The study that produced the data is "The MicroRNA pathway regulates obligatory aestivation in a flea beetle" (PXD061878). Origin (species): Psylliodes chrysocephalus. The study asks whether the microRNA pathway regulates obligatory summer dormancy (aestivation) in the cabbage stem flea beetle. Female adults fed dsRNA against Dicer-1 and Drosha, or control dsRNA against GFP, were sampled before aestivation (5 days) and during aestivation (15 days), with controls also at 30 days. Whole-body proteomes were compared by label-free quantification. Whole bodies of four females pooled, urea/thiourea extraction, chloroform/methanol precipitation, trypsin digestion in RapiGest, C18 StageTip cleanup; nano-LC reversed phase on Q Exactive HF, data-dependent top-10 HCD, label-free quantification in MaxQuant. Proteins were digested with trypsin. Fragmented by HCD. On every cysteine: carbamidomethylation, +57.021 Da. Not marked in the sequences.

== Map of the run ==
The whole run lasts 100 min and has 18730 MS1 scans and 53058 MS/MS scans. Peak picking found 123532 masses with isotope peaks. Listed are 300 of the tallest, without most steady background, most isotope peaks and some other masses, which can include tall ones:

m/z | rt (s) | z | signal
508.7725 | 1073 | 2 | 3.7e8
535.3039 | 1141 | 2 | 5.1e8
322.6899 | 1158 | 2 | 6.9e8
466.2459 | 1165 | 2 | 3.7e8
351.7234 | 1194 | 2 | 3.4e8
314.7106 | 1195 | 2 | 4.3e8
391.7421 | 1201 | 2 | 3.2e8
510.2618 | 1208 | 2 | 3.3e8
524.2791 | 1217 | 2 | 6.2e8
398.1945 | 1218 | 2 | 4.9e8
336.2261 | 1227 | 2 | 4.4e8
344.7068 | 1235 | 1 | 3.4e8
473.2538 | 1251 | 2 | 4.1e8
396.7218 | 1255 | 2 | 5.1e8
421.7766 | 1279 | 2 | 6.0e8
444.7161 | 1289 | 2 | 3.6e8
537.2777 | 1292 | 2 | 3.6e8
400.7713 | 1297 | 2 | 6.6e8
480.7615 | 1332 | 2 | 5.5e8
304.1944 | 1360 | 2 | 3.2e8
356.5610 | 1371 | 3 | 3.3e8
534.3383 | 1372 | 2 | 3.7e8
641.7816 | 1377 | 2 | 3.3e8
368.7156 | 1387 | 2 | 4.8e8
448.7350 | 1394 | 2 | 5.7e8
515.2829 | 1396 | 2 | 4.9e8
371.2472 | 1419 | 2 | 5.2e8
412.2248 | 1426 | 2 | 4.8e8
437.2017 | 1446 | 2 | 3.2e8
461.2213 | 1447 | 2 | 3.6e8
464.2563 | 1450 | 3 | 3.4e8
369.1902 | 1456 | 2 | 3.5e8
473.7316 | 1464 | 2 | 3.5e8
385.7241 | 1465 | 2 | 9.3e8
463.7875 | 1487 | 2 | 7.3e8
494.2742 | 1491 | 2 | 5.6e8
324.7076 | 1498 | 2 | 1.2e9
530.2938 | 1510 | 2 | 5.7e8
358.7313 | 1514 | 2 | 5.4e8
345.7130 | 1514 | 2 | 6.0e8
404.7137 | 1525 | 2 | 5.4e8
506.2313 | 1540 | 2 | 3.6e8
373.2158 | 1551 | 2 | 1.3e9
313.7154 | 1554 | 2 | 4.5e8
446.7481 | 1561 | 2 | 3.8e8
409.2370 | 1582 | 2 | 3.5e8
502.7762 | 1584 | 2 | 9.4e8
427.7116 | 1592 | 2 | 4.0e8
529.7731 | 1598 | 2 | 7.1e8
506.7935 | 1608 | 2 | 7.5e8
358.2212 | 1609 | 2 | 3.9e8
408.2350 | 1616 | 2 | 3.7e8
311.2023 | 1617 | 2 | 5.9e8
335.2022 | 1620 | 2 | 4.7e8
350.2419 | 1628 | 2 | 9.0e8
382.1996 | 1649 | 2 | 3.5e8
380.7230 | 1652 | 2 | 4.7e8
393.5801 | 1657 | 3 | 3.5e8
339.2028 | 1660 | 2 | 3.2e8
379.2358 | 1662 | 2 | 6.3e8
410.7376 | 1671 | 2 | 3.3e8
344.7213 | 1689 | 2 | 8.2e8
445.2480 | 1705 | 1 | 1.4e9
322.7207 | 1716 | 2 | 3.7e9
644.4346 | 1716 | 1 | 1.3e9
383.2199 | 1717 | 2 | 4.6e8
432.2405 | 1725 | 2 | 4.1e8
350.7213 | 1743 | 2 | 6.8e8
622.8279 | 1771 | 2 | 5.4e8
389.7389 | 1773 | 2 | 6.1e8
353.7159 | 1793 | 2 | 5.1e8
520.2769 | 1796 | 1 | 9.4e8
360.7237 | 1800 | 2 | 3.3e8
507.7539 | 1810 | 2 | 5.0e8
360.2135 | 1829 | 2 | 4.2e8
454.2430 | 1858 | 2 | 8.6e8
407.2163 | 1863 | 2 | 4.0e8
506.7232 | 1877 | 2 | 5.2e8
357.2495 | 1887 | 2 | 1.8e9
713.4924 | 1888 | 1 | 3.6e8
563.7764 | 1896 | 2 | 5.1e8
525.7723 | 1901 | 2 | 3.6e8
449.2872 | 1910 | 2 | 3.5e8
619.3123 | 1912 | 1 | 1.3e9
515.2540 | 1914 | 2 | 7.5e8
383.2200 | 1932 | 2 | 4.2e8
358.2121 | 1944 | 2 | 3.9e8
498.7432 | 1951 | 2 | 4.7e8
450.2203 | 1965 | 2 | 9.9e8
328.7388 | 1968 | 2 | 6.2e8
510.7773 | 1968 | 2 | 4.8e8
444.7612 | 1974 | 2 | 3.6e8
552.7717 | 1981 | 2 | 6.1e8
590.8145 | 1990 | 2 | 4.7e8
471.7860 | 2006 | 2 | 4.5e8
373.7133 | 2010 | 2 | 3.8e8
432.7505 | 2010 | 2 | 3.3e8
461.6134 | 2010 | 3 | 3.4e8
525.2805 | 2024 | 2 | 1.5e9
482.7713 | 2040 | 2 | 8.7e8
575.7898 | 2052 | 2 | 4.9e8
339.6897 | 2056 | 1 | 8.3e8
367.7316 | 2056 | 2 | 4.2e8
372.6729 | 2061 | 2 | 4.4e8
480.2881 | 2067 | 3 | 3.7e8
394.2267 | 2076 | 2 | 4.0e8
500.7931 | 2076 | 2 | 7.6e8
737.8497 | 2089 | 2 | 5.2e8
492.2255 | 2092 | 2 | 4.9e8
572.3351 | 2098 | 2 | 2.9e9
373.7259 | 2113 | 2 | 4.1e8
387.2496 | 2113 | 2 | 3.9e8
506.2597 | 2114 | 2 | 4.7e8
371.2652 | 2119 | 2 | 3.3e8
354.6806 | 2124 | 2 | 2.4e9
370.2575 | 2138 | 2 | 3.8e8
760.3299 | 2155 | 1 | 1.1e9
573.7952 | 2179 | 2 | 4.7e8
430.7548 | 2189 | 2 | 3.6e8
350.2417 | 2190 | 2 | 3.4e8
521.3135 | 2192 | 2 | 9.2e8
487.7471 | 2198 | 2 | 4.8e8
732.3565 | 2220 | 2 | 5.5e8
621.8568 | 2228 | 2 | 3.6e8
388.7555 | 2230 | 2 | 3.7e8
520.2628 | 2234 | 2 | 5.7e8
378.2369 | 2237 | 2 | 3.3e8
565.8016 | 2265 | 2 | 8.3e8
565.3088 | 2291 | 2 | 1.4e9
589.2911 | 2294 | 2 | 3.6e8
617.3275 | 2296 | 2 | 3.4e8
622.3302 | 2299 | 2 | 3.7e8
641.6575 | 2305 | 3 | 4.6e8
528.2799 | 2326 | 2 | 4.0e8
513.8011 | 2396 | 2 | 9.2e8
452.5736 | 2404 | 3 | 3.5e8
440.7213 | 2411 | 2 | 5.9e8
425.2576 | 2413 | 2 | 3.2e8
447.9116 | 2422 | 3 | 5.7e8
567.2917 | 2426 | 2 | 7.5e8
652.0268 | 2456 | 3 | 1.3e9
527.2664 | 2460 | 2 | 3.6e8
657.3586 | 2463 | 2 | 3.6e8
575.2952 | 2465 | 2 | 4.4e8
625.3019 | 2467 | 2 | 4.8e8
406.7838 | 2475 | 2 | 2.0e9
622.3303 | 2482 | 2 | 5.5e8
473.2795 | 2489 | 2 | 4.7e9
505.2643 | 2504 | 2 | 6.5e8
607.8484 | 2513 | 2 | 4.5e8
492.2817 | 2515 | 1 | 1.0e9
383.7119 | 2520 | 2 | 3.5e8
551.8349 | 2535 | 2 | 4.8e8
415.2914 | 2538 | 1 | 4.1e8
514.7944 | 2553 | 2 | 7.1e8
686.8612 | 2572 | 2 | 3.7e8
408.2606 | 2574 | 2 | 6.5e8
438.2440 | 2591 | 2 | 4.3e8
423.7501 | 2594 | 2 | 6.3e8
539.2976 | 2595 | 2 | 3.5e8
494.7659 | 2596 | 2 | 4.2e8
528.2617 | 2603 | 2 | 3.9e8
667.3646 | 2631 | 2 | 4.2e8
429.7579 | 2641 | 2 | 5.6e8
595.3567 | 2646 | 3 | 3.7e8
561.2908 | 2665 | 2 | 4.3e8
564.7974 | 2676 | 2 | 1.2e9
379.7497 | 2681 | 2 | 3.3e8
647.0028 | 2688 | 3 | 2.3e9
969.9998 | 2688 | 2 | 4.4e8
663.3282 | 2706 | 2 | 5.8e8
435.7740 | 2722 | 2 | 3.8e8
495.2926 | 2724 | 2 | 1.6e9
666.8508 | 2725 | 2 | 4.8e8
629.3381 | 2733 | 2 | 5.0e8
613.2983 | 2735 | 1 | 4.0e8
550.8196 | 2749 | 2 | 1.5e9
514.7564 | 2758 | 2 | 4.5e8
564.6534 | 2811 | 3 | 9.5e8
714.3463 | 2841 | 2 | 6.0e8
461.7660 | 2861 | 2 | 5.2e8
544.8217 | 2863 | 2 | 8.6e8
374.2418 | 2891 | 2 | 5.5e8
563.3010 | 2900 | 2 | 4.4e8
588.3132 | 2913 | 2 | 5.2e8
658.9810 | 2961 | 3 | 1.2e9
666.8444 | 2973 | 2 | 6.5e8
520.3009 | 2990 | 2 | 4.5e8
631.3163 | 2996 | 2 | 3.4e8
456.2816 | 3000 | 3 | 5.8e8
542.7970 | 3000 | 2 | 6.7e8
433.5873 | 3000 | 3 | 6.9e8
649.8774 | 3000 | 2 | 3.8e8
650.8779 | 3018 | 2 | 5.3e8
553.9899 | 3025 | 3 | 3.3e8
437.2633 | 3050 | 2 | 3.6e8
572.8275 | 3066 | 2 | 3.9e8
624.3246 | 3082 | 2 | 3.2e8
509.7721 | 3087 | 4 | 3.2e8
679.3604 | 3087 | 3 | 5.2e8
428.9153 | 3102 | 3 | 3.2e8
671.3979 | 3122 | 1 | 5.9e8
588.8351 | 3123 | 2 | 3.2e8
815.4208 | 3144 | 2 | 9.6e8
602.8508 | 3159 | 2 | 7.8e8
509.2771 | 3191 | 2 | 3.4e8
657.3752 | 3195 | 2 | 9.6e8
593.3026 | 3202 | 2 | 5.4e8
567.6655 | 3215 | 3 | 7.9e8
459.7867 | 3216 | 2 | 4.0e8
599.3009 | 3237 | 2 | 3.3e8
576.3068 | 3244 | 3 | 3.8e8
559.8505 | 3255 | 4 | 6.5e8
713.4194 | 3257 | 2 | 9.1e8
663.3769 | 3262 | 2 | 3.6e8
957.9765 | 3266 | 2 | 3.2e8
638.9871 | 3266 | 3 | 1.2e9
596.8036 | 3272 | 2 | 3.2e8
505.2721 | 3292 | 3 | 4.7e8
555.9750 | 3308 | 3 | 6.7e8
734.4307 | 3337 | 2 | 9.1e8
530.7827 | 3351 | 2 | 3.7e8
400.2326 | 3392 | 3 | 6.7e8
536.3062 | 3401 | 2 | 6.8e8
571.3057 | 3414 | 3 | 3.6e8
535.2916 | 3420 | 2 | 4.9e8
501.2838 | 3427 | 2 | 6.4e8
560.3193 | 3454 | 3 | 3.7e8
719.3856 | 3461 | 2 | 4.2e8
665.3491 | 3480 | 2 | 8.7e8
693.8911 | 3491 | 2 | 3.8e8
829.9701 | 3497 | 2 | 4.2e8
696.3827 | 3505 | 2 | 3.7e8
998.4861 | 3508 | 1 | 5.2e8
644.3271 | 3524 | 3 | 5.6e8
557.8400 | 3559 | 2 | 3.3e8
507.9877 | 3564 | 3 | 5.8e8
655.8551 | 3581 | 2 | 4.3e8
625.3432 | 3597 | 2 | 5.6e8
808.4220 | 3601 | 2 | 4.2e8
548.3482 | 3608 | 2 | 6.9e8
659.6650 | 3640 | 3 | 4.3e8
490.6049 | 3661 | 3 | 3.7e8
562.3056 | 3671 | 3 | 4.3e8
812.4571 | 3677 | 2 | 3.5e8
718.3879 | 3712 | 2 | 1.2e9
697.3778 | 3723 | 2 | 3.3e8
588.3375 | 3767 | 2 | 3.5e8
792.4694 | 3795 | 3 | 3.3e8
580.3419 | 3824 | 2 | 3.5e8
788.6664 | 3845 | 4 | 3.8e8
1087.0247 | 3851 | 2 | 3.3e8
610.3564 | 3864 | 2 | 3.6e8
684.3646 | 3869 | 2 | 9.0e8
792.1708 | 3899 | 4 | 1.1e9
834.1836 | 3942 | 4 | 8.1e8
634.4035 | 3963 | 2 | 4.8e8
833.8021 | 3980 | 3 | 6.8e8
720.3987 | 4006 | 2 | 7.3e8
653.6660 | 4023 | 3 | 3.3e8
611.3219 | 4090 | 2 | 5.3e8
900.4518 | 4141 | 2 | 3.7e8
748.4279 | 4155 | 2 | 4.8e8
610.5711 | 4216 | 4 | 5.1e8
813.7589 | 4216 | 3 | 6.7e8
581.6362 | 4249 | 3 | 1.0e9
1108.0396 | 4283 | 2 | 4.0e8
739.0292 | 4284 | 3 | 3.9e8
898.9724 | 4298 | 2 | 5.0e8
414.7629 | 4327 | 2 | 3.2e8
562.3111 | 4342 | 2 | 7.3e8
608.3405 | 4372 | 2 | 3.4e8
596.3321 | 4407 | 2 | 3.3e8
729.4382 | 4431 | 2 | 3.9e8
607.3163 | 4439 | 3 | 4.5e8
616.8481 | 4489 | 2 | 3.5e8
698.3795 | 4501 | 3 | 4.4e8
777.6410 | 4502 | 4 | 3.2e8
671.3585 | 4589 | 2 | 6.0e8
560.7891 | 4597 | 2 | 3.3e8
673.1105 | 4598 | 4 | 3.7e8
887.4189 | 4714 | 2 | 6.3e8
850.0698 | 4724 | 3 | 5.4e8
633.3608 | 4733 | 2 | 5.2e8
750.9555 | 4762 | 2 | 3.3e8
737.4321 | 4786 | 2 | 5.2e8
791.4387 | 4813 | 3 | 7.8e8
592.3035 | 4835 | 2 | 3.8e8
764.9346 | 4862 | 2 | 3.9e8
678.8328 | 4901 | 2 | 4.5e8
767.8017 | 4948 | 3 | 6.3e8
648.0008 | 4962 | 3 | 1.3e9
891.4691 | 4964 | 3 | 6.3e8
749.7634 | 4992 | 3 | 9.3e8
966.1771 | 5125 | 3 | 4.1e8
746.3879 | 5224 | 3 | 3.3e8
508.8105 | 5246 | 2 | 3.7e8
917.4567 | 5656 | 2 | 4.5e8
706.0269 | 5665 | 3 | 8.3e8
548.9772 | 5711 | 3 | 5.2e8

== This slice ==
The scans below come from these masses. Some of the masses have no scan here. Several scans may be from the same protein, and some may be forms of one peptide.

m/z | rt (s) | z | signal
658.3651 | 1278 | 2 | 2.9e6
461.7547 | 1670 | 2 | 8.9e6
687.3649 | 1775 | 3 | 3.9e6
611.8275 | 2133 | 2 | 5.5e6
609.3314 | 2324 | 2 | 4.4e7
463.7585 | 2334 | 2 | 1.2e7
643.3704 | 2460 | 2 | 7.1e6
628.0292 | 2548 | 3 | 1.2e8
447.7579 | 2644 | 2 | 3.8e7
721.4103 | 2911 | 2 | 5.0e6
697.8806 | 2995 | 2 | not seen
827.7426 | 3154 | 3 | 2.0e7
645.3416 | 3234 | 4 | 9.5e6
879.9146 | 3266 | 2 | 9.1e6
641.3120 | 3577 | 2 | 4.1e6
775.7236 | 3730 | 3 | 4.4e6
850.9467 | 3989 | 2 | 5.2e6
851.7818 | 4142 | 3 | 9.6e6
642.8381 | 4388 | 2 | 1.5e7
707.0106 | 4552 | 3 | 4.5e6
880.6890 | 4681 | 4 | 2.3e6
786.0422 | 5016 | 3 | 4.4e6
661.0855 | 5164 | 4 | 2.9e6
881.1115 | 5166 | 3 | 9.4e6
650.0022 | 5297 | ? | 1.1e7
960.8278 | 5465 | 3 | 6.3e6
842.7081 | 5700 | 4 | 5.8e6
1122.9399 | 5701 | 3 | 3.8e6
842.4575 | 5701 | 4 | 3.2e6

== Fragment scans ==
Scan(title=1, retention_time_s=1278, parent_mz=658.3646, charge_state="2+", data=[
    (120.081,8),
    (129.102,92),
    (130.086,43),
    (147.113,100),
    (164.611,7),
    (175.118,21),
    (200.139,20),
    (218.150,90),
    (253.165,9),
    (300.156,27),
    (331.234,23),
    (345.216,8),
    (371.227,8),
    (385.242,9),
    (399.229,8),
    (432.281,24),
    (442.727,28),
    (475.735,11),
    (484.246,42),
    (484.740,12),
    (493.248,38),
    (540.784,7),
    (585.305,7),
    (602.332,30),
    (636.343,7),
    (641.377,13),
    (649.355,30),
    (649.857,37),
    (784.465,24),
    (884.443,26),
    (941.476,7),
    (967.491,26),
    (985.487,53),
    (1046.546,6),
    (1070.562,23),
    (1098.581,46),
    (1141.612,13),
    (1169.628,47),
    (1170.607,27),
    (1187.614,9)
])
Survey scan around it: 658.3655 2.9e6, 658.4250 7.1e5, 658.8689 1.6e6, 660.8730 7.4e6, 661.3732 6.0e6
Peptide: LREEINETLAK (confidence 99%)
Source protein: Cytochrome P450 (PSYICH_LOCUS10947, A0A9P0GIN4)
Peak labels: 147.11 y1, 129.10 y1-H2O, 218.15 y2, 985.49 b8, 1169.63 b10, 1098.58 b9, 130.09 y1-NH3, 484.25 b8-H2O++, 493.25 b8++, 649.86 p-NH3++, 649.36 p-H2O++, 442.73 b7++, 884.44 b7, 967.49 b8-H2O, 432.28 y4, 331.23 y3, 200.14 y2-H2O, 1141.61 a10, 484.74 b8-NH3++, 253.17 b2-NH3, 399.23 b3, 540.78 b9-H2O++, 585.31 b10++, 1046.55 y9

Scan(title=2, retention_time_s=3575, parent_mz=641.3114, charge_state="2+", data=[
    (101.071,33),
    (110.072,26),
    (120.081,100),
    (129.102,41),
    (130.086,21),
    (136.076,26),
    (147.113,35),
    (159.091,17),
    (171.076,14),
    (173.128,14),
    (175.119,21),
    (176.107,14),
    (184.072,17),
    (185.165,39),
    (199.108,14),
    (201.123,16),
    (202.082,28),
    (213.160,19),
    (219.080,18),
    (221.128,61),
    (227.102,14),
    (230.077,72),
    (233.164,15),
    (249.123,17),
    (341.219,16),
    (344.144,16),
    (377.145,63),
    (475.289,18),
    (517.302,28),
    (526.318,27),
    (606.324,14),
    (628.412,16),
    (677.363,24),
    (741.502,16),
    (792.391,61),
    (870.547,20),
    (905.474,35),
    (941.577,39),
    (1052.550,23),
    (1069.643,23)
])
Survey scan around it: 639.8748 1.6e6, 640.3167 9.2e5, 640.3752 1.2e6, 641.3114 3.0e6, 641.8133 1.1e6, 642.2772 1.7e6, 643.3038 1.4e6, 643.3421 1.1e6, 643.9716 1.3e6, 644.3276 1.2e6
Peptide: NDFLDAMSQIK (confidence 99%)
Source protein: Cytochrome P450 (PSYICH_LOCUS10947, A0A9P0GIN4)
Peak labels: 120.08 imm. F, 230.08 b2, 377.15 b3, 792.39 y7, 129.10 y1-H2O, 147.11 y1, 905.47 y8, 101.07 imm. Q, 202.08 a2, 677.36 y6, 1052.55 y9, 130.09 y1-NH3, 475.29 y4, 219.08 int MS, 606.32 y5

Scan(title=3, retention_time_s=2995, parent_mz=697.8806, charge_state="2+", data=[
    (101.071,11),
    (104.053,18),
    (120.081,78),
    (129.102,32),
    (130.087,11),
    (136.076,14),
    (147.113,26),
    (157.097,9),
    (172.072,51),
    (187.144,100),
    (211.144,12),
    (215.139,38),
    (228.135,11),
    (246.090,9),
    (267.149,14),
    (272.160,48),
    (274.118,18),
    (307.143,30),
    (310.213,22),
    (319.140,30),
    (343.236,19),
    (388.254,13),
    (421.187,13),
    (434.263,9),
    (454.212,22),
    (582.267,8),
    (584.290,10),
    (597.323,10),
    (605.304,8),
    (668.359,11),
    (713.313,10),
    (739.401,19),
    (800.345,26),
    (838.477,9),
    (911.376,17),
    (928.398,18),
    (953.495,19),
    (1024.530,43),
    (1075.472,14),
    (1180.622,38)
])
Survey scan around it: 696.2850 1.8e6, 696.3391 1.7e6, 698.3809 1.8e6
Peptide: TLGVADVAAYSSLK (confidence 99%)
Source protein: AIMP2 thioredoxin-like domain-containing protein (PSYICH_LOCUS12524, A0A9P0D9Y5)
Peak labels: 187.14 a2, 272.16 b3, 1024.53 y10, 1180.62 y12, 215.14 b2, 129.10 y1-H2O, 147.11 y1, 953.50 y9, 739.40 y7, 136.08 imm. Y, 668.36 y6, 130.09 y1-NH3, 228.14 int GVA, 597.32 y5, 157.10 int GV, 434.26 y4

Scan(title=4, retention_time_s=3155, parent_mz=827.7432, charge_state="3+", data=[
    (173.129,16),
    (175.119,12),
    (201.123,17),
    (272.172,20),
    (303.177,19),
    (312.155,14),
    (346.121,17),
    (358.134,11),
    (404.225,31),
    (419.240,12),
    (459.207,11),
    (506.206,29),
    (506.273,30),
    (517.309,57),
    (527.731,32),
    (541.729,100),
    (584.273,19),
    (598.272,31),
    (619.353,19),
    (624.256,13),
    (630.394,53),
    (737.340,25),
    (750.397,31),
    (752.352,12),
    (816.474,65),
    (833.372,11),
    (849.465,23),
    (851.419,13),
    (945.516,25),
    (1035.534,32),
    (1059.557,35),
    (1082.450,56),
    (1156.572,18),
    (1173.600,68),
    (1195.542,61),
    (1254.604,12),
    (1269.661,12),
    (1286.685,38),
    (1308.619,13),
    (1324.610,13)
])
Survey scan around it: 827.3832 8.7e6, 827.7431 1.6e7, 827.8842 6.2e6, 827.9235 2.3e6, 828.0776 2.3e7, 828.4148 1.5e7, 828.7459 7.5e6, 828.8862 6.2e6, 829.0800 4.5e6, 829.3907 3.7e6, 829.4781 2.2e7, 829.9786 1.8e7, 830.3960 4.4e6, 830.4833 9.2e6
Peptide: EETHIEYQKIINEQSLILDK plus a calcium ion in place of two protons (+37.947 Da), site not determined (confidence 35%)
Source protein: Cytochrome P450 (PSYICH_LOCUS2722, A0A9P0CD34), if the peptide is right
Peak labels: 816.47 y7, 1059.56 y9, 945.52 y8, 833.37 b13++

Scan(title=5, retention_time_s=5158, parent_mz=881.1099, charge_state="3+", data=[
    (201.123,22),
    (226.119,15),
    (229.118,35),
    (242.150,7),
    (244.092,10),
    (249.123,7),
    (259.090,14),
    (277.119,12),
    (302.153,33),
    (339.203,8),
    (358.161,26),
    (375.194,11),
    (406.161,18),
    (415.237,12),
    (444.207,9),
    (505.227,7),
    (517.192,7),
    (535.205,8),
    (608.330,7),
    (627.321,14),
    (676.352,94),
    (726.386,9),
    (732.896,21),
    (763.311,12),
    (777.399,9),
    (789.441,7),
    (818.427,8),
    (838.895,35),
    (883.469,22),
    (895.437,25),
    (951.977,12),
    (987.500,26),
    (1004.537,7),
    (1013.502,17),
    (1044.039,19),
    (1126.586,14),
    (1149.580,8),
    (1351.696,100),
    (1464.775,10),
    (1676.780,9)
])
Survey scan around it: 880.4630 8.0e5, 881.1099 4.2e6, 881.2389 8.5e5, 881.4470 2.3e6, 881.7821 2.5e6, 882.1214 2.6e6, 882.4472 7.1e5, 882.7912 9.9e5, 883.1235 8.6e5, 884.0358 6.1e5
Peptide: VEEFEEIGMLLPQLESAVHDLSR (confidence 99%)
Source protein: Nucleolar protein 56 (PSYICH_LOCUS4104, A0A9P0CQ90)
Peak labels: 1351.70 y12, 676.35 y12++, 229.12 b2, 302.15 int IGM, 358.16 b3, 883.47 y16++, 201.12 a2, 732.90 y13++, 406.16 int EEF, 1013.50 y9, 226.12 int PQ, 627.32 y5, 1126.59 y10, 415.24 int IGML, 277.12 int EF, 763.31 b6, 1464.78 y13, 726.39 y6, 535.21 int EEFE, 339.20 int LPQ, 242.15 int QL, 505.23 b4, 249.12 int EF-CO, 1004.54 y18++, 789.44 y14++

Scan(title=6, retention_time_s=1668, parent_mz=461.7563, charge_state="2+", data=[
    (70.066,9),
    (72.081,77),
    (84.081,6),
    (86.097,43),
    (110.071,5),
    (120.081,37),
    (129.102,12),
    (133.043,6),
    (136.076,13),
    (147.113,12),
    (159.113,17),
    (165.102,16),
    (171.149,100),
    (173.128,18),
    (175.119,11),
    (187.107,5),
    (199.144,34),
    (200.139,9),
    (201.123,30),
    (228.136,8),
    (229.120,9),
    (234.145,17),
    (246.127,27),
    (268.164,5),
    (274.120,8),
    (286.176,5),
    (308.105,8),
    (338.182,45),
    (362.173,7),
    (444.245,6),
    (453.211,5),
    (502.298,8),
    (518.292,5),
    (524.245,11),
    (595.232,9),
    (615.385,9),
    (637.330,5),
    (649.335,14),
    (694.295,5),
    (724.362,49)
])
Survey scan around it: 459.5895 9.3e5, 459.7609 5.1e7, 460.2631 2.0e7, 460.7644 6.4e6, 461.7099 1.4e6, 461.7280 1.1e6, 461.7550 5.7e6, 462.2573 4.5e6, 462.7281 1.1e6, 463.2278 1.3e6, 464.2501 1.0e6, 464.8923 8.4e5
Peptide: VVSLADYR (confidence 90%)
Source protein: Nucleolar protein 56 (PSYICH_LOCUS4104, A0A9P0CQ90)
Peak labels: 171.15 a2, 72.08 imm. V, 724.36 y6, 338.18 y2, 86.10 imm. L/I, 199.14 b2, 201.12 int SL, 173.13 int SL-CO, 159.11 int VS-CO, 136.08 imm. Y, 524.25 y4, 175.12 y1, 268.16 b3-H2O, 453.21 y3, 187.11 int VS, 637.33 y5, 286.18 b3

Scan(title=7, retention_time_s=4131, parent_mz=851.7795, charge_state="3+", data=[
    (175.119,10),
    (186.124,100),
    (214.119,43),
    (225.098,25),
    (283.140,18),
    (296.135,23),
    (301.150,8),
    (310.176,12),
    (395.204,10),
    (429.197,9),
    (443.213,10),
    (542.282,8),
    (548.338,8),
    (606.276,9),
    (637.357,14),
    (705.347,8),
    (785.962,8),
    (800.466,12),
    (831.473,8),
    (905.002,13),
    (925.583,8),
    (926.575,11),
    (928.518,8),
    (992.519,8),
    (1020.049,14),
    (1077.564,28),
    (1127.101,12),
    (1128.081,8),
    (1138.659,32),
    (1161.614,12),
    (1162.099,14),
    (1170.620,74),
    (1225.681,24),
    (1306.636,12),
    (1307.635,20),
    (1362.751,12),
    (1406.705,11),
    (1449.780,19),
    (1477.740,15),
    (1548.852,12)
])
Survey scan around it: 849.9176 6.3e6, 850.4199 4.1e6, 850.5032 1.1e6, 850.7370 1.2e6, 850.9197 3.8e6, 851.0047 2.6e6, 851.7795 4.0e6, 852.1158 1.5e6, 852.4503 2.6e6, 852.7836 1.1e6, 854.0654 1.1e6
Peptide: NVSVDTEFIVSHSPIQGEVNLLR (confidence 99%)
Source protein: AIMP2 thioredoxin-like domain-containing protein (PSYICH_LOCUS12524, A0A9P0D9Y5)
Peak labels: 186.12 a2, 1170.62 y21++, 214.12 b2, 1138.66 y10, 1077.56 y19++, 225.10 int SH, 1225.68 y11, 1449.78 y13, 283.14 b3-H2O, 1020.05 y18++, 1162.10 y21-NH3++, 905.00 y16++, 1161.61 y21-H2O++, 800.47 y7, 1127.10 y20++, 1548.85 y14, 1362.75 y12, 175.12 y1, 928.52 y8, 831.47 y15++, 301.15 b3

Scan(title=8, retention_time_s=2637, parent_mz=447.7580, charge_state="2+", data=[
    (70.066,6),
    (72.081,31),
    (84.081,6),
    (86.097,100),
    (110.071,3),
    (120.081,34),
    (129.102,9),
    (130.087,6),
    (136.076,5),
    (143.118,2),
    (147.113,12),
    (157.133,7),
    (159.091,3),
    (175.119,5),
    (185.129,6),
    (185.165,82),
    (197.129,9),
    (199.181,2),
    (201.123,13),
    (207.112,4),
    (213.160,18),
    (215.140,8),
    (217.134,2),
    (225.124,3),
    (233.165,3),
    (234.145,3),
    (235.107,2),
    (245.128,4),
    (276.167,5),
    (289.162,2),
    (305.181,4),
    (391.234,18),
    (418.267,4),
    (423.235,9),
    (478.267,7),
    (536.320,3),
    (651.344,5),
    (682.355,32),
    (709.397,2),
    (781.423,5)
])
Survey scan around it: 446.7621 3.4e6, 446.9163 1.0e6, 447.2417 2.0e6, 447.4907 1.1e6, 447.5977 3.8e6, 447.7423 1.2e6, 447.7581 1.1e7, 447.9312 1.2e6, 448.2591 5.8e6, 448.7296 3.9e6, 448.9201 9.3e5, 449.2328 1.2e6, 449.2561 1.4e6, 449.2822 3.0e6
Peptide: LVGFSPFK (confidence 99%)
Source protein: Nucleolar protein 56 (PSYICH_LOCUS4104, A0A9P0CQ90)
Peak labels: 86.10 imm. L/I, 185.17 a2, 120.08 imm. F, 682.36 y6, 72.08 imm. V, 391.23 y3, 213.16 b2, 147.11 y1, 129.10 y1-H2O, 478.27 y4, 70.07 imm. P, 130.09 y1-NH3, 84.08 imm. K-NH3, 781.42 y7, 207.11 int FS-CO, 245.13 int PF, 217.13 int PF-CO, 235.11 int FS

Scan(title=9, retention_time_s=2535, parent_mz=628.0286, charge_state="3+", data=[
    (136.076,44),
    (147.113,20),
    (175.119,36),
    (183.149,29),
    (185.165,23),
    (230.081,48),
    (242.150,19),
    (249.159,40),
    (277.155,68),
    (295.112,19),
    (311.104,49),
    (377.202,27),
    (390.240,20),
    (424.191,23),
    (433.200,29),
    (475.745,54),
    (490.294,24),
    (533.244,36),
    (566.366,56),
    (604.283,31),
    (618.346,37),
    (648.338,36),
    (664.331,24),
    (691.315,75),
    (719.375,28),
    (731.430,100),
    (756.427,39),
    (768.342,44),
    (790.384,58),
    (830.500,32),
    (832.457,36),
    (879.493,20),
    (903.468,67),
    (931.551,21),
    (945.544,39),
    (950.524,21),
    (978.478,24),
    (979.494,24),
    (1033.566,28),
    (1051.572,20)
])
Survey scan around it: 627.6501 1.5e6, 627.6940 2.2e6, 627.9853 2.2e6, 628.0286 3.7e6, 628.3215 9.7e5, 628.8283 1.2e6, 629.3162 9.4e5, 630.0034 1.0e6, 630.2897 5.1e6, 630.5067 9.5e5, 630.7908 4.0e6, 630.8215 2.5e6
Peptide: unknown
A peptide near this m/z would explain some peaks: FSPNHANPIIVSAGWDR, 3+, precursor 627.65. Ions: 175.12 y1, 533.24 y4, 604.28 y5, 691.32 y6, 768.34 b7, 790.38 y7, 903.47 y8, 978.48 b9

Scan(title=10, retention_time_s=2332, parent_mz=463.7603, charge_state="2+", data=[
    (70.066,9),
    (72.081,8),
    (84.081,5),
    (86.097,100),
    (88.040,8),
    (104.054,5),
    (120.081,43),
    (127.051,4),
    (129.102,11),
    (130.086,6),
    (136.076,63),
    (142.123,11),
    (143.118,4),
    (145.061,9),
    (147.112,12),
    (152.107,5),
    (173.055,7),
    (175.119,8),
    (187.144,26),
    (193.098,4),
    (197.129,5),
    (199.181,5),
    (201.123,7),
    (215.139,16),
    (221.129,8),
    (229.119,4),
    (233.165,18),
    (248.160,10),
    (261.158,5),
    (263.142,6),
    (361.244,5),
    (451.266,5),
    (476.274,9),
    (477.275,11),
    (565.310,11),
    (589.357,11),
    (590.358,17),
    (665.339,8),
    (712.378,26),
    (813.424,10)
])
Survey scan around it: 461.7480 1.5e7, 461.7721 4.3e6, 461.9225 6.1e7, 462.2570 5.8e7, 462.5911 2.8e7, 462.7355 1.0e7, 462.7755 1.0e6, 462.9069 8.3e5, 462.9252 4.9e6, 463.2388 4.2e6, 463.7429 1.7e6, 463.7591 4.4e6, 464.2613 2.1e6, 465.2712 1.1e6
Peptide: LTFNYLR (confidence 99%)
Source protein: Cytochrome P450 (PSYICH_LOCUS2722, A0A9P0CD34)
Peak labels: 86.10 imm. L/I, 136.08 imm. Y, 120.08 imm. F, 712.38 y5, 187.14 a2, 215.14 b2, 565.31 y4, 813.42 y6, 175.12 y1, 197.13 b2-H2O, 451.27 y3

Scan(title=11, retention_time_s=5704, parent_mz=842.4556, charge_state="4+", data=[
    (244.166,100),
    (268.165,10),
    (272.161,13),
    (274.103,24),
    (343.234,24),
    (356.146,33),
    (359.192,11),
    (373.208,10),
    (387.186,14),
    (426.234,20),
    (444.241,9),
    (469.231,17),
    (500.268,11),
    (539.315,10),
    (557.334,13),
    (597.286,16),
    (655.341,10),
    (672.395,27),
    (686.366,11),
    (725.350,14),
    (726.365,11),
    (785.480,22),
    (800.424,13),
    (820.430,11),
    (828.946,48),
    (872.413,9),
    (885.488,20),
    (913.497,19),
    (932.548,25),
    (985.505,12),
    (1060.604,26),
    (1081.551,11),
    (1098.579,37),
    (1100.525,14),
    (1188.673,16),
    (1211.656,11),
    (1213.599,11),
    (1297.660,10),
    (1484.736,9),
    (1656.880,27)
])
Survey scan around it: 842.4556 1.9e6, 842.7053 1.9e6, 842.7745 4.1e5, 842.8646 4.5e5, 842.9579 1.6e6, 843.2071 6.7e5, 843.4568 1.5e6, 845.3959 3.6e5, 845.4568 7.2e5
Peptide: SALTALENINAISEGILPEELQQFLDITVPK (confidence 99%)
Source protein: Nucleolar protein 56 (PSYICH_LOCUS4104, A0A9P0CQ90)
Peak labels: 244.17 y2, 828.95 y14++, 1098.58 b11, 356.15 int PEE, 1656.88 y14, 672.40 y6, 1060.60 y9, 932.55 y8, 274.10 int SEG, 343.23 y3, 785.48 y7, 885.49 y15++, 426.23 b5-H2O, 913.50 b9, 469.23 int LPEE, 1188.67 y10, 597.29 int PEELQ, 725.35 int PEELQQ, 387.19 int ISEG, 272.16 b3, 800.42 b8, 557.33 b6, 820.43 y14-NH3++, 1081.55 b11-NH3, 1211.66 b12, 686.37 b7, 373.21 b4, 539.32 b6-H2O, 444.24 b5, 1484.74 b15

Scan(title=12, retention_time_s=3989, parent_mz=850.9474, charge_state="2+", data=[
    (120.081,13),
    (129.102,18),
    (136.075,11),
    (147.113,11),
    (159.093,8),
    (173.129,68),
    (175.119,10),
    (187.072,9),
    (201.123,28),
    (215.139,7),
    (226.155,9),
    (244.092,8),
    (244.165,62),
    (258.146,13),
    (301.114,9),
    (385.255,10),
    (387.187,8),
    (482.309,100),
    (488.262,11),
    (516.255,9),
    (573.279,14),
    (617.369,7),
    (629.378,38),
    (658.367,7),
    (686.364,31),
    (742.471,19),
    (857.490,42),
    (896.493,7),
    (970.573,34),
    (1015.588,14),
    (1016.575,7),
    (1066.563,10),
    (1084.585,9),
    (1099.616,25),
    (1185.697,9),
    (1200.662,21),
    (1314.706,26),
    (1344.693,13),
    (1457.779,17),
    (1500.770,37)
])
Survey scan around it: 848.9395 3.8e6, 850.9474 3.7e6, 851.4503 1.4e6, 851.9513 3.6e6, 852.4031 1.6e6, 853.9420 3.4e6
Peptide: TVGENTEIDIFPPLR (confidence 99%)
Source protein: Cytochrome P450 (PSYICH_LOCUS2722, A0A9P0CD34)
Peak labels: 482.31 y4, 173.13 a2, 857.49 y7, 629.38 y5, 1500.77 y13, 970.57 y8, 201.12 b2, 1314.71 y11, 1099.62 y9, 1200.66 y10, 258.15 b3, 120.08 imm. F, 175.12 y1, 385.26 y3, 301.11 int GEN, 187.07 int GE, 387.19 b4, 244.09 int EN

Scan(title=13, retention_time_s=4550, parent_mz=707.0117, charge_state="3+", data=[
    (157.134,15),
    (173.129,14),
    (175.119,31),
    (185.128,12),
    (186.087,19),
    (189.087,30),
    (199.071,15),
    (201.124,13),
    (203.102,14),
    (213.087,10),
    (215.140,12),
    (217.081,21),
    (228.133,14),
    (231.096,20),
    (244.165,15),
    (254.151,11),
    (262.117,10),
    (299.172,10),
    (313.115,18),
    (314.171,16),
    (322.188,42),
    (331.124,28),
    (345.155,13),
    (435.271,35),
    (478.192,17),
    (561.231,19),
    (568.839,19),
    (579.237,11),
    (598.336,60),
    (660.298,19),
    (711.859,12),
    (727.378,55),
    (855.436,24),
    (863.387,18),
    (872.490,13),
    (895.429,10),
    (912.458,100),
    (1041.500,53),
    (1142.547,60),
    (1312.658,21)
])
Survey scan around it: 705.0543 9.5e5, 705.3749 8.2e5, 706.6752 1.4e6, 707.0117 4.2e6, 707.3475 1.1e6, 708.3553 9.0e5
Peptide: no confident match

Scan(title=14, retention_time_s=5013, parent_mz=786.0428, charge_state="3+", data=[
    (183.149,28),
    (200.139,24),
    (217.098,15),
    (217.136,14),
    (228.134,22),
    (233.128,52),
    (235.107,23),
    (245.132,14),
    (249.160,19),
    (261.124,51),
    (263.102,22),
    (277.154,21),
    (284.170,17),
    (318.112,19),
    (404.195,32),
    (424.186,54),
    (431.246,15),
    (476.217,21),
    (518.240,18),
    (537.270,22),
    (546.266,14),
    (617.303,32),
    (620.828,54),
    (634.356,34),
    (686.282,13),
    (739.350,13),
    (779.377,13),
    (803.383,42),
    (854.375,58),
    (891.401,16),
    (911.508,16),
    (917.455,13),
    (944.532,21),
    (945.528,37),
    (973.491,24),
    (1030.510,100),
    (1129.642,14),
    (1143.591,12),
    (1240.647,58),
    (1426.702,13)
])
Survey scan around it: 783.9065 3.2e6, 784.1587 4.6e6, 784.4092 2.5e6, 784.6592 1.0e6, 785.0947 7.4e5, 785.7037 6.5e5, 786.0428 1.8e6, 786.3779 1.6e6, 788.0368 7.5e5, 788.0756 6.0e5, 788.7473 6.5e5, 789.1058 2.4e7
Peptide: FDPYYIMADPIGGLWADFHK (confidence 99%)
Source protein: Cytochrome P450 (PSYICH_LOCUS10947, A0A9P0GIN4)
Peak labels: 1030.51 y9, 1240.65 y11, 424.19 int PYY, 620.83 y11++, 233.13 int PY-CO, 261.12 int PY, 803.38 y6, 617.30 y5, 973.49 y8, 235.11 a2, 228.13 int IGG, 263.10 b2, 537.27 int PYYI, 277.15 int YI, 249.16 int YI-CO, 318.11 int MAD, 284.17 y2, 431.25 y3, 217.14 int IM-CO, 546.27 y4, 245.13 int IM, 917.46 y16++, 686.28 b5, 739.35 int PYYIMA, 1426.70 y13, 779.38 y14++, 1143.59 y10

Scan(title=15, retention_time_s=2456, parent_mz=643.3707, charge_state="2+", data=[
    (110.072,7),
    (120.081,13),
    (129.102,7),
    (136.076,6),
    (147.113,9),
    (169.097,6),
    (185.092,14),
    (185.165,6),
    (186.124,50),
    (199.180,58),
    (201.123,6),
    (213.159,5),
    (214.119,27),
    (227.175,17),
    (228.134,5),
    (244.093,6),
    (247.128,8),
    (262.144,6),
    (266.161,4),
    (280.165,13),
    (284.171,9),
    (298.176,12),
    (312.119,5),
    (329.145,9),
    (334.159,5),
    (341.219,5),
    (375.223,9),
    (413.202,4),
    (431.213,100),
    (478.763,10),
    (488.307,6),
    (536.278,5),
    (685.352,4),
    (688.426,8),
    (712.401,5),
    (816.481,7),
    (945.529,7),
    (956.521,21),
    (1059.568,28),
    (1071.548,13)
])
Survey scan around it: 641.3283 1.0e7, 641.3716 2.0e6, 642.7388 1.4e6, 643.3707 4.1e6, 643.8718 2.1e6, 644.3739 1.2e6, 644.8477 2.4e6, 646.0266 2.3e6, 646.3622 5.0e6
Peptide: IINEQSLILDK (confidence 99%)
Source protein: Cytochrome P450 (PSYICH_LOCUS2722, A0A9P0CD34)
Peak labels: 199.18 a2, 1059.57 y9, 227.18 b2, 375.22 y3, 147.11 y1, 688.43 y6, 129.10 y1-H2O, 945.53 y8, 816.48 y7, 488.31 y4, 341.22 b3, 685.35 b6
Another precursor seems to contribute: NVDPFSELVHK, 2+, precursor 642.83. Ions: 214.12 b2, 284.17 y2, 329.15 b3, 712.40 y6, 956.52 y8, 1071.55 y9

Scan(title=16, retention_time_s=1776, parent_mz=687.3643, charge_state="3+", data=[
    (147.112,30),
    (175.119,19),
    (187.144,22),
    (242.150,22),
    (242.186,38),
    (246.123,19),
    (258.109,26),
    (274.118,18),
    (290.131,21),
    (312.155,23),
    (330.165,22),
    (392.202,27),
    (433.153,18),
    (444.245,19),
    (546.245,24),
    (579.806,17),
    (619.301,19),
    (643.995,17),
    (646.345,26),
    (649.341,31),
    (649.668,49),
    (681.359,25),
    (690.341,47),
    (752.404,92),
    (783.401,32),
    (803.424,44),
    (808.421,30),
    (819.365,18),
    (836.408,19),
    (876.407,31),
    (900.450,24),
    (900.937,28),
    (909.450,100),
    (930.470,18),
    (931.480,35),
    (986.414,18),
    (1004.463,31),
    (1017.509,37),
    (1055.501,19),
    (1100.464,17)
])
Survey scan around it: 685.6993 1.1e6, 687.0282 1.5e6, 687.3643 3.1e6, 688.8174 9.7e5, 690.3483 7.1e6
Peptide: none found

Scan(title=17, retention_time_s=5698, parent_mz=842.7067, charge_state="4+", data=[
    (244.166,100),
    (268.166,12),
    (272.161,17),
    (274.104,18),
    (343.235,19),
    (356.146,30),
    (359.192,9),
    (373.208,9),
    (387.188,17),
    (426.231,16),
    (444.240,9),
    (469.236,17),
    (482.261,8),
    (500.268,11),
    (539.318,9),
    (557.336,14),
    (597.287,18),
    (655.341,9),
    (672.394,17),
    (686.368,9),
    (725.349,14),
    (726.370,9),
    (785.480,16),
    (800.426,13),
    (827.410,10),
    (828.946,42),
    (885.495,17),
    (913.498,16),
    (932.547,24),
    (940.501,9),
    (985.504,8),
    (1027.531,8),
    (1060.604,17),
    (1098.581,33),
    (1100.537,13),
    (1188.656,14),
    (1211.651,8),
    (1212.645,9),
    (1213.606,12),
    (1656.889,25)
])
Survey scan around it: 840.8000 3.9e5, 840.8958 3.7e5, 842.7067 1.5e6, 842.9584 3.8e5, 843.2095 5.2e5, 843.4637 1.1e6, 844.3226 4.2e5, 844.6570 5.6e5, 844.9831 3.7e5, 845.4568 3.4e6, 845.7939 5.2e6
Peptide: SALTALENINAISEGILPEELQQFLDITVPK picked at isotope +1 (confidence 99%)
Source protein: Nucleolar protein 56 (PSYICH_LOCUS4104, A0A9P0CQ90)
Peak labels: 244.17 y2, 828.95 y14++, 1098.58 b11, 356.15 int PEE, 1656.89 y14, 932.55 y8, 343.24 y3, 597.29 int PEELQ, 274.10 int SEG, 672.39 y6, 387.19 int ISEG, 1060.60 y9, 885.50 y15++, 272.16 b3, 785.48 y7, 426.23 b5-H2O, 913.50 b9, 1188.66 y10, 725.35 int PEELQQ, 557.34 b6, 800.43 b8, 686.37 b7, 373.21 b4, 444.24 b5, 539.32 b6-H2O, 1212.65 b12 13C, 1211.65 b12, 1027.53 b10

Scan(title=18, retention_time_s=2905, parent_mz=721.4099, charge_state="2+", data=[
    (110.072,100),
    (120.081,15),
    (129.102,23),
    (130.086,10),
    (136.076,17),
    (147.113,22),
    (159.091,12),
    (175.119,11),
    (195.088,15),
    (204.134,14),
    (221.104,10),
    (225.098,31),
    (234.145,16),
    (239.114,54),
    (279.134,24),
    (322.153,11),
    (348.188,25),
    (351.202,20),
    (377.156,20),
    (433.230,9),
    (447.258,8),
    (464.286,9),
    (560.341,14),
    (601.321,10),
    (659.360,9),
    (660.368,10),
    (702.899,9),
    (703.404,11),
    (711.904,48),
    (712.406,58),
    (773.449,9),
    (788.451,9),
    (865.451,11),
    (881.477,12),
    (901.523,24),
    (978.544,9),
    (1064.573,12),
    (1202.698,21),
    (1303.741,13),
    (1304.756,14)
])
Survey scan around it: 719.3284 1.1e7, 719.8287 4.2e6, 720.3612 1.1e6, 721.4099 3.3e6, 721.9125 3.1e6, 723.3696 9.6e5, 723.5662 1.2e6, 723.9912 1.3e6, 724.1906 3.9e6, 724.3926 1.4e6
Peptide: HSLGSAVNVIIFGK (confidence 95%)
Source protein: Cytochrome P450 (PSYICH_LOCUS2722, A0A9P0CD34)
Peak labels: 110.07 imm. H, 712.41 p-H2O++, 225.10 b2, 129.10 y1-H2O, 147.11 y1, 351.20 y3, 120.08 imm. F, 204.13 y2, 560.34 y5-NH3, 1304.76 y13, 865.45 b9, 130.09 y1-NH3, 773.45 y7-NH3, 464.29 y4, 433.23 b9++, 978.54 b10, 447.26 y4-NH3
Another precursor seems to contribute: HTTSILLDLVNSK, 2+, precursor 720.91. Ions: 234.15 y2, 239.11 b2, 348.19 y3, 788.45 y7, 881.48 b8, 1202.70 y11, 1303.74 y12

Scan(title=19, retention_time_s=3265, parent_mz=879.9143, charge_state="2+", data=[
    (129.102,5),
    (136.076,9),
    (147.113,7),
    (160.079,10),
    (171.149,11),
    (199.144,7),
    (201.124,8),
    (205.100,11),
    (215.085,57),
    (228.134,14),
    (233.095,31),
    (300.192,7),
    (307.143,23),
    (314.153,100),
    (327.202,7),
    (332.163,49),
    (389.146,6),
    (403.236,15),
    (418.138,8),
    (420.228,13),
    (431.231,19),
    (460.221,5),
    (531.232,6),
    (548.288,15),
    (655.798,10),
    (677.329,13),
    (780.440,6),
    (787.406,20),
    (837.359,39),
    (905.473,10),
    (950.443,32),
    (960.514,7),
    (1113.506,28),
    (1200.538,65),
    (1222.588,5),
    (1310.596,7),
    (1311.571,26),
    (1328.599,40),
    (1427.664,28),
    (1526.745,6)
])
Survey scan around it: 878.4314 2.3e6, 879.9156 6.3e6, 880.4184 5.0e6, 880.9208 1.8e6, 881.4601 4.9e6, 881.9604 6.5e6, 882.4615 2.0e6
Peptide: IDCFSETPSQIFGEK picked at isotope +1 (confidence 55%)
Source protein: Nucleolar protein 56 (PSYICH_LOCUS4104, A0A9P0CQ90), if the peptide is right
Peak labels: 905.47 y8, 201.12 a2, 147.11 y1, 389.15 b3, 1222.59 y11, 129.10 y1-H2O

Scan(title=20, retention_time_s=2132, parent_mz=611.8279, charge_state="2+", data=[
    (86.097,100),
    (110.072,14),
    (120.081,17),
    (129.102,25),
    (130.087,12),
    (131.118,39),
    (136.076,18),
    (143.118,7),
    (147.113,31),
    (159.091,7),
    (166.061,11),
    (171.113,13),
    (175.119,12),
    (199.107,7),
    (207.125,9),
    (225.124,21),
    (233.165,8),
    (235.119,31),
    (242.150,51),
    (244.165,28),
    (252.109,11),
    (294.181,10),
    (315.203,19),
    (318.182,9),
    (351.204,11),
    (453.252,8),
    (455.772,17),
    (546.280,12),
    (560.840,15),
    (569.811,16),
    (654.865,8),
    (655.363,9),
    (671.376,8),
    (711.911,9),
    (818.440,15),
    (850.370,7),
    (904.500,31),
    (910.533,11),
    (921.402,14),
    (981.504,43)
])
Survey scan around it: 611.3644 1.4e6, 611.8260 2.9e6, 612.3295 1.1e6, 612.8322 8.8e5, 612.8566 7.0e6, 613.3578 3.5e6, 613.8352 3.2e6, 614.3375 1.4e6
Peptide: LQYFQEVAPK (confidence 99%)
Source protein: Cytochrome P450 (PSYICH_LOCUS2722, A0A9P0CD34)
Peak labels: 86.10 imm. L/I, 242.15 b2, 981.50 y8, 147.11 y1, 244.17 y2, 129.10 y1-H2O, 225.12 b2-NH3, 315.20 y3, 136.08 imm. Y, 120.08 imm. F, 818.44 y7, 171.11 int VA, 546.28 y9-H2O++, 130.09 y1-NH3, 671.38 y6, 143.12 int VA-CO

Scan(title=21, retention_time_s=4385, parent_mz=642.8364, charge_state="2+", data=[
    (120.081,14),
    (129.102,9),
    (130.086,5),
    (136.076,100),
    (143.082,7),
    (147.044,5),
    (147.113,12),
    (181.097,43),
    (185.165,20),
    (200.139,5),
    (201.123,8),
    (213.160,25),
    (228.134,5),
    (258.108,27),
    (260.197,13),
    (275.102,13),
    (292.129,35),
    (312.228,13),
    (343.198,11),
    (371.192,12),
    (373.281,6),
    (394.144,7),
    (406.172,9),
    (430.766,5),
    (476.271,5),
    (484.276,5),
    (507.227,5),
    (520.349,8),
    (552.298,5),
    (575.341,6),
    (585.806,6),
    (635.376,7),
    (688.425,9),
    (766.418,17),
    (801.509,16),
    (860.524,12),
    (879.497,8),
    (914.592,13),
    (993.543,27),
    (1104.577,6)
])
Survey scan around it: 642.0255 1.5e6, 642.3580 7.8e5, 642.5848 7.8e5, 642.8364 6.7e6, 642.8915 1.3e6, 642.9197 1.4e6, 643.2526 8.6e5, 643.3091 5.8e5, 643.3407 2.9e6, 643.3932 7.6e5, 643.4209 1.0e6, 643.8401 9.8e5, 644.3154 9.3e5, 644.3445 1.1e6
Peptide: YQNIMDFILK (confidence 99%)
Source protein: Cytochrome P450 (PSYICH_LOCUS2722, A0A9P0CD34)
Peak labels: 136.08 imm. Y, 292.13 b2, 993.54 y8, 766.42 y6, 120.08 imm. F, 275.10 b2-NH3, 260.20 y2, 147.11 y1, 406.17 b3, 129.10 y1-H2O, 520.35 y4, 879.50 y7, 635.38 y5, 394.14 int MDF, 1104.58 y9-NH3, 373.28 y3, 130.09 y1-NH3, 552.30 y9-H2O++, 200.14 int NI-CO, 228.13 int NI, 507.23 int IMDF
Another precursor seems to contribute: AADIILLVDTIK, 2+, precursor 642.89. Ions: 143.08 b2, 258.11 b3, 371.19 b4, 476.27 y4, 484.28 b5, 575.34 y5, 688.43 y6, 801.51 y7, 914.59 y8

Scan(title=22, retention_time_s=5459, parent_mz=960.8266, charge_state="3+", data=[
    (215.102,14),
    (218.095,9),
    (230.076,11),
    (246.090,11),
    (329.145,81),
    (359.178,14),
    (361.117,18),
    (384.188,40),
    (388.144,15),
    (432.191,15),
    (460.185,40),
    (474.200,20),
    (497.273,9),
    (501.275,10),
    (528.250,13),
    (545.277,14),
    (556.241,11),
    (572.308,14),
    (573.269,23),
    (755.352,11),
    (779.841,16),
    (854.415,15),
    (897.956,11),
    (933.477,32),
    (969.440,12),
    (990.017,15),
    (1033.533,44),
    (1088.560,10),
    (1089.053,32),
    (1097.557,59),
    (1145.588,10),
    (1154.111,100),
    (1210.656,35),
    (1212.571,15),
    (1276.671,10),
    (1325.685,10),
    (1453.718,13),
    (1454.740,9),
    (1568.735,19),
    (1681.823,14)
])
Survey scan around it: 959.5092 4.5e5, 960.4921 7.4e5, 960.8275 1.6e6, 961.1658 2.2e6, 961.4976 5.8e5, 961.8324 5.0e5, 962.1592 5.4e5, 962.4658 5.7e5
Peptide: VDNMIIQSIALLDQLDKDVNTFSMR picked at isotope +1 (confidence 99%)
Source protein: Nucleolar protein 56 (PSYICH_LOCUS4104, A0A9P0CQ90)
Peak labels: 1154.11 y20++, 329.15 b3, 1033.53 y18++, 460.19 b4, 1210.66 y21++, 933.48 y16++, 1089.05 y19-NH3++, 573.27 b5, 474.20 int DNMI, 1568.74 y13, 361.12 int DNM, 990.02 y17++, 1212.57 y10, 432.19 a4, 854.42 y7, 1681.82 y14, 545.28 a5, 215.10 b2, 1453.72 y12, 969.44 y8, 897.96 y15++, 755.35 y6, 230.08 int DN, 246.09 int NM, 556.24 b5-NH3, 1088.56 y19-H2O++, 1145.59 y20-NH3++, 218.10 int NM-CO

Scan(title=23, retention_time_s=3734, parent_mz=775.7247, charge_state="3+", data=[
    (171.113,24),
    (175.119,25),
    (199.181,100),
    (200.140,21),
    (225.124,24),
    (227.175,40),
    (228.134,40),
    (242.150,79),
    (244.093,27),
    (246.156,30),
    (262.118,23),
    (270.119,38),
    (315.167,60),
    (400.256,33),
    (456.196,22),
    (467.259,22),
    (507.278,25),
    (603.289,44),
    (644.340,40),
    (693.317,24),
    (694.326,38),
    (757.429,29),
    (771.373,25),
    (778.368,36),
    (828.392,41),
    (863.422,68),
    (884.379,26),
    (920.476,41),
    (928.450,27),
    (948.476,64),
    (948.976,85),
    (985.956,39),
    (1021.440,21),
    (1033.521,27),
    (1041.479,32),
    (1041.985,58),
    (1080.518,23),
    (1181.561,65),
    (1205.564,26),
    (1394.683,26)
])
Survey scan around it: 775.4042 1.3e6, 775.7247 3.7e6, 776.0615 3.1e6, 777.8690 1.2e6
Peptide: LLQDSINFNVTCYLHSSVSK (confidence 99%)
Source protein: AIMP2 thioredoxin-like domain-containing protein (PSYICH_LOCUS12524, A0A9P0D9Y5)
Peak labels: 199.18 a2, 1181.56 y10, 315.17 int SIN, 1041.99 y18-NH3++ 13C, 920.48 y8, 828.39 y14++, 227.18 b2, 644.34 y6, 985.96 y17++, 1041.48 y18-NH3++, 757.43 y7, 928.45 y16++, 1394.68 y12, 507.28 y5, 771.37 y13++, 1080.52 y9

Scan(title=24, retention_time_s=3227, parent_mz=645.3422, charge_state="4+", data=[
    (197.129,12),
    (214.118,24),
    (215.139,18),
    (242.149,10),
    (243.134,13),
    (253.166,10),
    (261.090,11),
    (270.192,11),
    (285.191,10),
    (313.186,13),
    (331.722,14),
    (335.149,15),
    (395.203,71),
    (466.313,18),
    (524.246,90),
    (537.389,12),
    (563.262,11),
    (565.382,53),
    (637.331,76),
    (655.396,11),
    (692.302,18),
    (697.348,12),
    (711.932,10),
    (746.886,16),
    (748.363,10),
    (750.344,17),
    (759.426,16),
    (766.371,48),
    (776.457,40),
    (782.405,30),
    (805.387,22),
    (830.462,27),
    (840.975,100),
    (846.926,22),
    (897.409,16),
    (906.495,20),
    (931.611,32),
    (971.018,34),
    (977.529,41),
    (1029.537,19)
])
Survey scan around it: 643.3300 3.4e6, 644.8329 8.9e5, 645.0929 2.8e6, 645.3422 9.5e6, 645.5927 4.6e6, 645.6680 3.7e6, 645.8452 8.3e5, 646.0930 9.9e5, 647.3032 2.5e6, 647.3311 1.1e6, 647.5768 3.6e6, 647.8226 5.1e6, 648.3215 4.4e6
Peptide: IRPVVPVGIPHGSLEEMEIEGYR picked at isotope +1 (confidence 99%)
Source protein: Cytochrome P450 (PSYICH_LOCUS2722, A0A9P0CD34)
Peak labels: 840.98 b16++, 524.25 y4, 637.33 y5, 395.20 y3, 565.38 b5, 766.37 y6, 776.46 b15++, 971.02 b18++, 931.61 b9, 906.50 b17++, 466.31 b4, 215.14 int LE-CO, 897.41 y7, 331.72 b6++, 243.13 int LE, 537.39 a5, 197.13 int PV, 261.09 int EM, 655.40 b13++, 270.19 b2, 711.93 b14++, 748.36 y6-H2O, 253.17 b2-NH3

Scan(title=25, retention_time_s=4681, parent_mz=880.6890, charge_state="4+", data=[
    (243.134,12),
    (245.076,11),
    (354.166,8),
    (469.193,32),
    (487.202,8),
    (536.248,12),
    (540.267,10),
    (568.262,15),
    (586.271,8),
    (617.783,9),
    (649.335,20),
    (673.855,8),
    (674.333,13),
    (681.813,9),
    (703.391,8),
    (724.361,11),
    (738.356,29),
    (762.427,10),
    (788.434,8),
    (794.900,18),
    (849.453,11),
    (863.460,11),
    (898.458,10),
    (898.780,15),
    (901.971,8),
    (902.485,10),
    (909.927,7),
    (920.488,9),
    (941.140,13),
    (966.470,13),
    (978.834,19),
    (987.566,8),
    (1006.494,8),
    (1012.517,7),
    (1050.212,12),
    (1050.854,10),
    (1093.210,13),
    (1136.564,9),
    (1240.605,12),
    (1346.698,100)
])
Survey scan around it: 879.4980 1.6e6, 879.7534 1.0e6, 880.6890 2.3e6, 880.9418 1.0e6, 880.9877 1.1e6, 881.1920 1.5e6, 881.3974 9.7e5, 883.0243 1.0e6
Peptide: ELEDVLQGRPPSMEDLNHLPLTDASILETMR (confidence 90%)
Source protein: Cytochrome P450 (PSYICH_LOCUS2722, A0A9P0CD34)
Peak labels: 1346.70 y12, 469.19 b4-H2O, 649.34 y5, 978.83 y26+++, 568.26 b5-H2O, 1093.21 y29+++, 941.14 y25+++, 1050.21 y28+++, 1240.61 y22++, 536.25 y4, 243.13 b2, 245.08 int ED, 849.45 y7, 762.43 y6, 898.46 y24+++, 902.49 y8-H2O, 1136.56 y10, 920.49 y8, 673.86 y12++, 586.27 b5, 487.20 b4, 354.17 b3-H2O

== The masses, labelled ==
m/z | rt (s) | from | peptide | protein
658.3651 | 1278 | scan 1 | LREEINETLAK | Cytochrome P450 (A0A9P0GIN4)
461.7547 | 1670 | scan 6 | VVSLADYR | Nucleolar protein 56 (A0A9P0CQ90)
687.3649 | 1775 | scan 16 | not assigned | -
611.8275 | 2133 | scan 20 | LQYFQEVAPK | Cytochrome P450 (A0A9P0CD34)
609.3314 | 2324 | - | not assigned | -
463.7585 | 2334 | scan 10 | LTFNYLR | Cytochrome P450 (A0A9P0CD34)
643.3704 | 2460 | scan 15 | IINEQSLILDK | Cytochrome P450 (A0A9P0CD34)
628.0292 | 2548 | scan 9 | not assigned | -
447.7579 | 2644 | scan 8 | LVGFSPFK | Nucleolar protein 56 (A0A9P0CQ90)
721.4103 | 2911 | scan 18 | HSLGSAVNVIIFGK | Cytochrome P450 (A0A9P0CD34)
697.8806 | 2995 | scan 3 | TLGVADVAAYSSLK | AIMP2 thioredoxin-like domain-containing protein (A0A9P0D9Y5)
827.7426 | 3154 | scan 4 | EETHIEYQKIINEQSLILDK + a calcium ion in place of two protons (+37.947 Da) (site open) (only a guess) | Cytochrome P450 (A0A9P0CD34), if the peptide is right
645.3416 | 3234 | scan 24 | IRPVVPVGIPHGSLEEMEIEGYR picked at isotope +1 | Cytochrome P450 (A0A9P0CD34)
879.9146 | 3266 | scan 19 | IDCFSETPSQIFGEK picked at isotope +1 (uncertain) | Nucleolar protein 56 (A0A9P0CQ90), if the peptide is right
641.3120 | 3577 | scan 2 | NDFLDAMSQIK | Cytochrome P450 (A0A9P0GIN4)
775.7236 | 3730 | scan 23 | LLQDSINFNVTCYLHSSVSK | AIMP2 thioredoxin-like domain-containing protein (A0A9P0D9Y5)
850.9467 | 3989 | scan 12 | TVGENTEIDIFPPLR | Cytochrome P450 (A0A9P0CD34)
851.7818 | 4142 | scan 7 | NVSVDTEFIVSHSPIQGEVNLLR | AIMP2 thioredoxin-like domain-containing protein (A0A9P0D9Y5)
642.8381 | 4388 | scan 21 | YQNIMDFILK | Cytochrome P450 (A0A9P0CD34)
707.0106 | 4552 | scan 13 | not assigned | -
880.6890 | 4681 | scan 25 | ELEDVLQGRPPSMEDLNHLPLTDASILETMR | Cytochrome P450 (A0A9P0CD34)
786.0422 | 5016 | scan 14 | FDPYYIMADPIGGLWADFHK | Cytochrome P450 (A0A9P0GIN4)
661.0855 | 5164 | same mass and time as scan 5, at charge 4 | VEEFEEIGMLLPQLESAVHDLSR | Nucleolar protein 56 (A0A9P0CQ90)
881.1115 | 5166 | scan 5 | VEEFEEIGMLLPQLESAVHDLSR | Nucleolar protein 56 (A0A9P0CQ90)
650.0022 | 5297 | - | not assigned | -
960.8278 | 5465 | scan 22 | VDNMIIQSIALLDQLDKDVNTFSMR picked at isotope +1 | Nucleolar protein 56 (A0A9P0CQ90)
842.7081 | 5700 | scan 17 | SALTALENINAISEGILPEELQQFLDITVPK picked at isotope +1 | Nucleolar protein 56 (A0A9P0CQ90)
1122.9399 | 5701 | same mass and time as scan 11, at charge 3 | SALTALENINAISEGILPEELQQFLDITVPK | Nucleolar protein 56 (A0A9P0CQ90)
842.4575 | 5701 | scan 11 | SALTALENINAISEGILPEELQQFLDITVPK | Nucleolar protein 56 (A0A9P0CQ90)

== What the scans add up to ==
- Scans 1, 2 and 14: 3 peptides of Cytochrome P450 (PSYICH_LOCUS10947, A0A9P0GIN4). These scans cover residues 122-132, 179-189 and 335-354 of its 356 residues.
- Scans 3, 7 and 23: 3 peptides of AIMP2 thioredoxin-like domain-containing protein (PSYICH_LOCUS12524, A0A9P0D9Y5). These scans cover residues 150-169, 201-223 and 285-298 of its 321 residues.
- Scans 5, 6, 8, 11, 17 and 22: 5 peptides of Nucleolar protein 56 (PSYICH_LOCUS4104, A0A9P0CQ90). These scans cover residues 19-41, 48-86, 166-190 and 273-280 of its 539 residues. Scan 19 may belong here too.
- Scans 10, 12, 15, 18, 20, 21, 24 and 25: 8 peptides of Cytochrome P450 (PSYICH_LOCUS2722, A0A9P0CD34). These scans cover residues 135-141, 172-200, 212-221, 241-250, 262-272 and 350-403 of its 515 residues. Scan 4 may belong here too.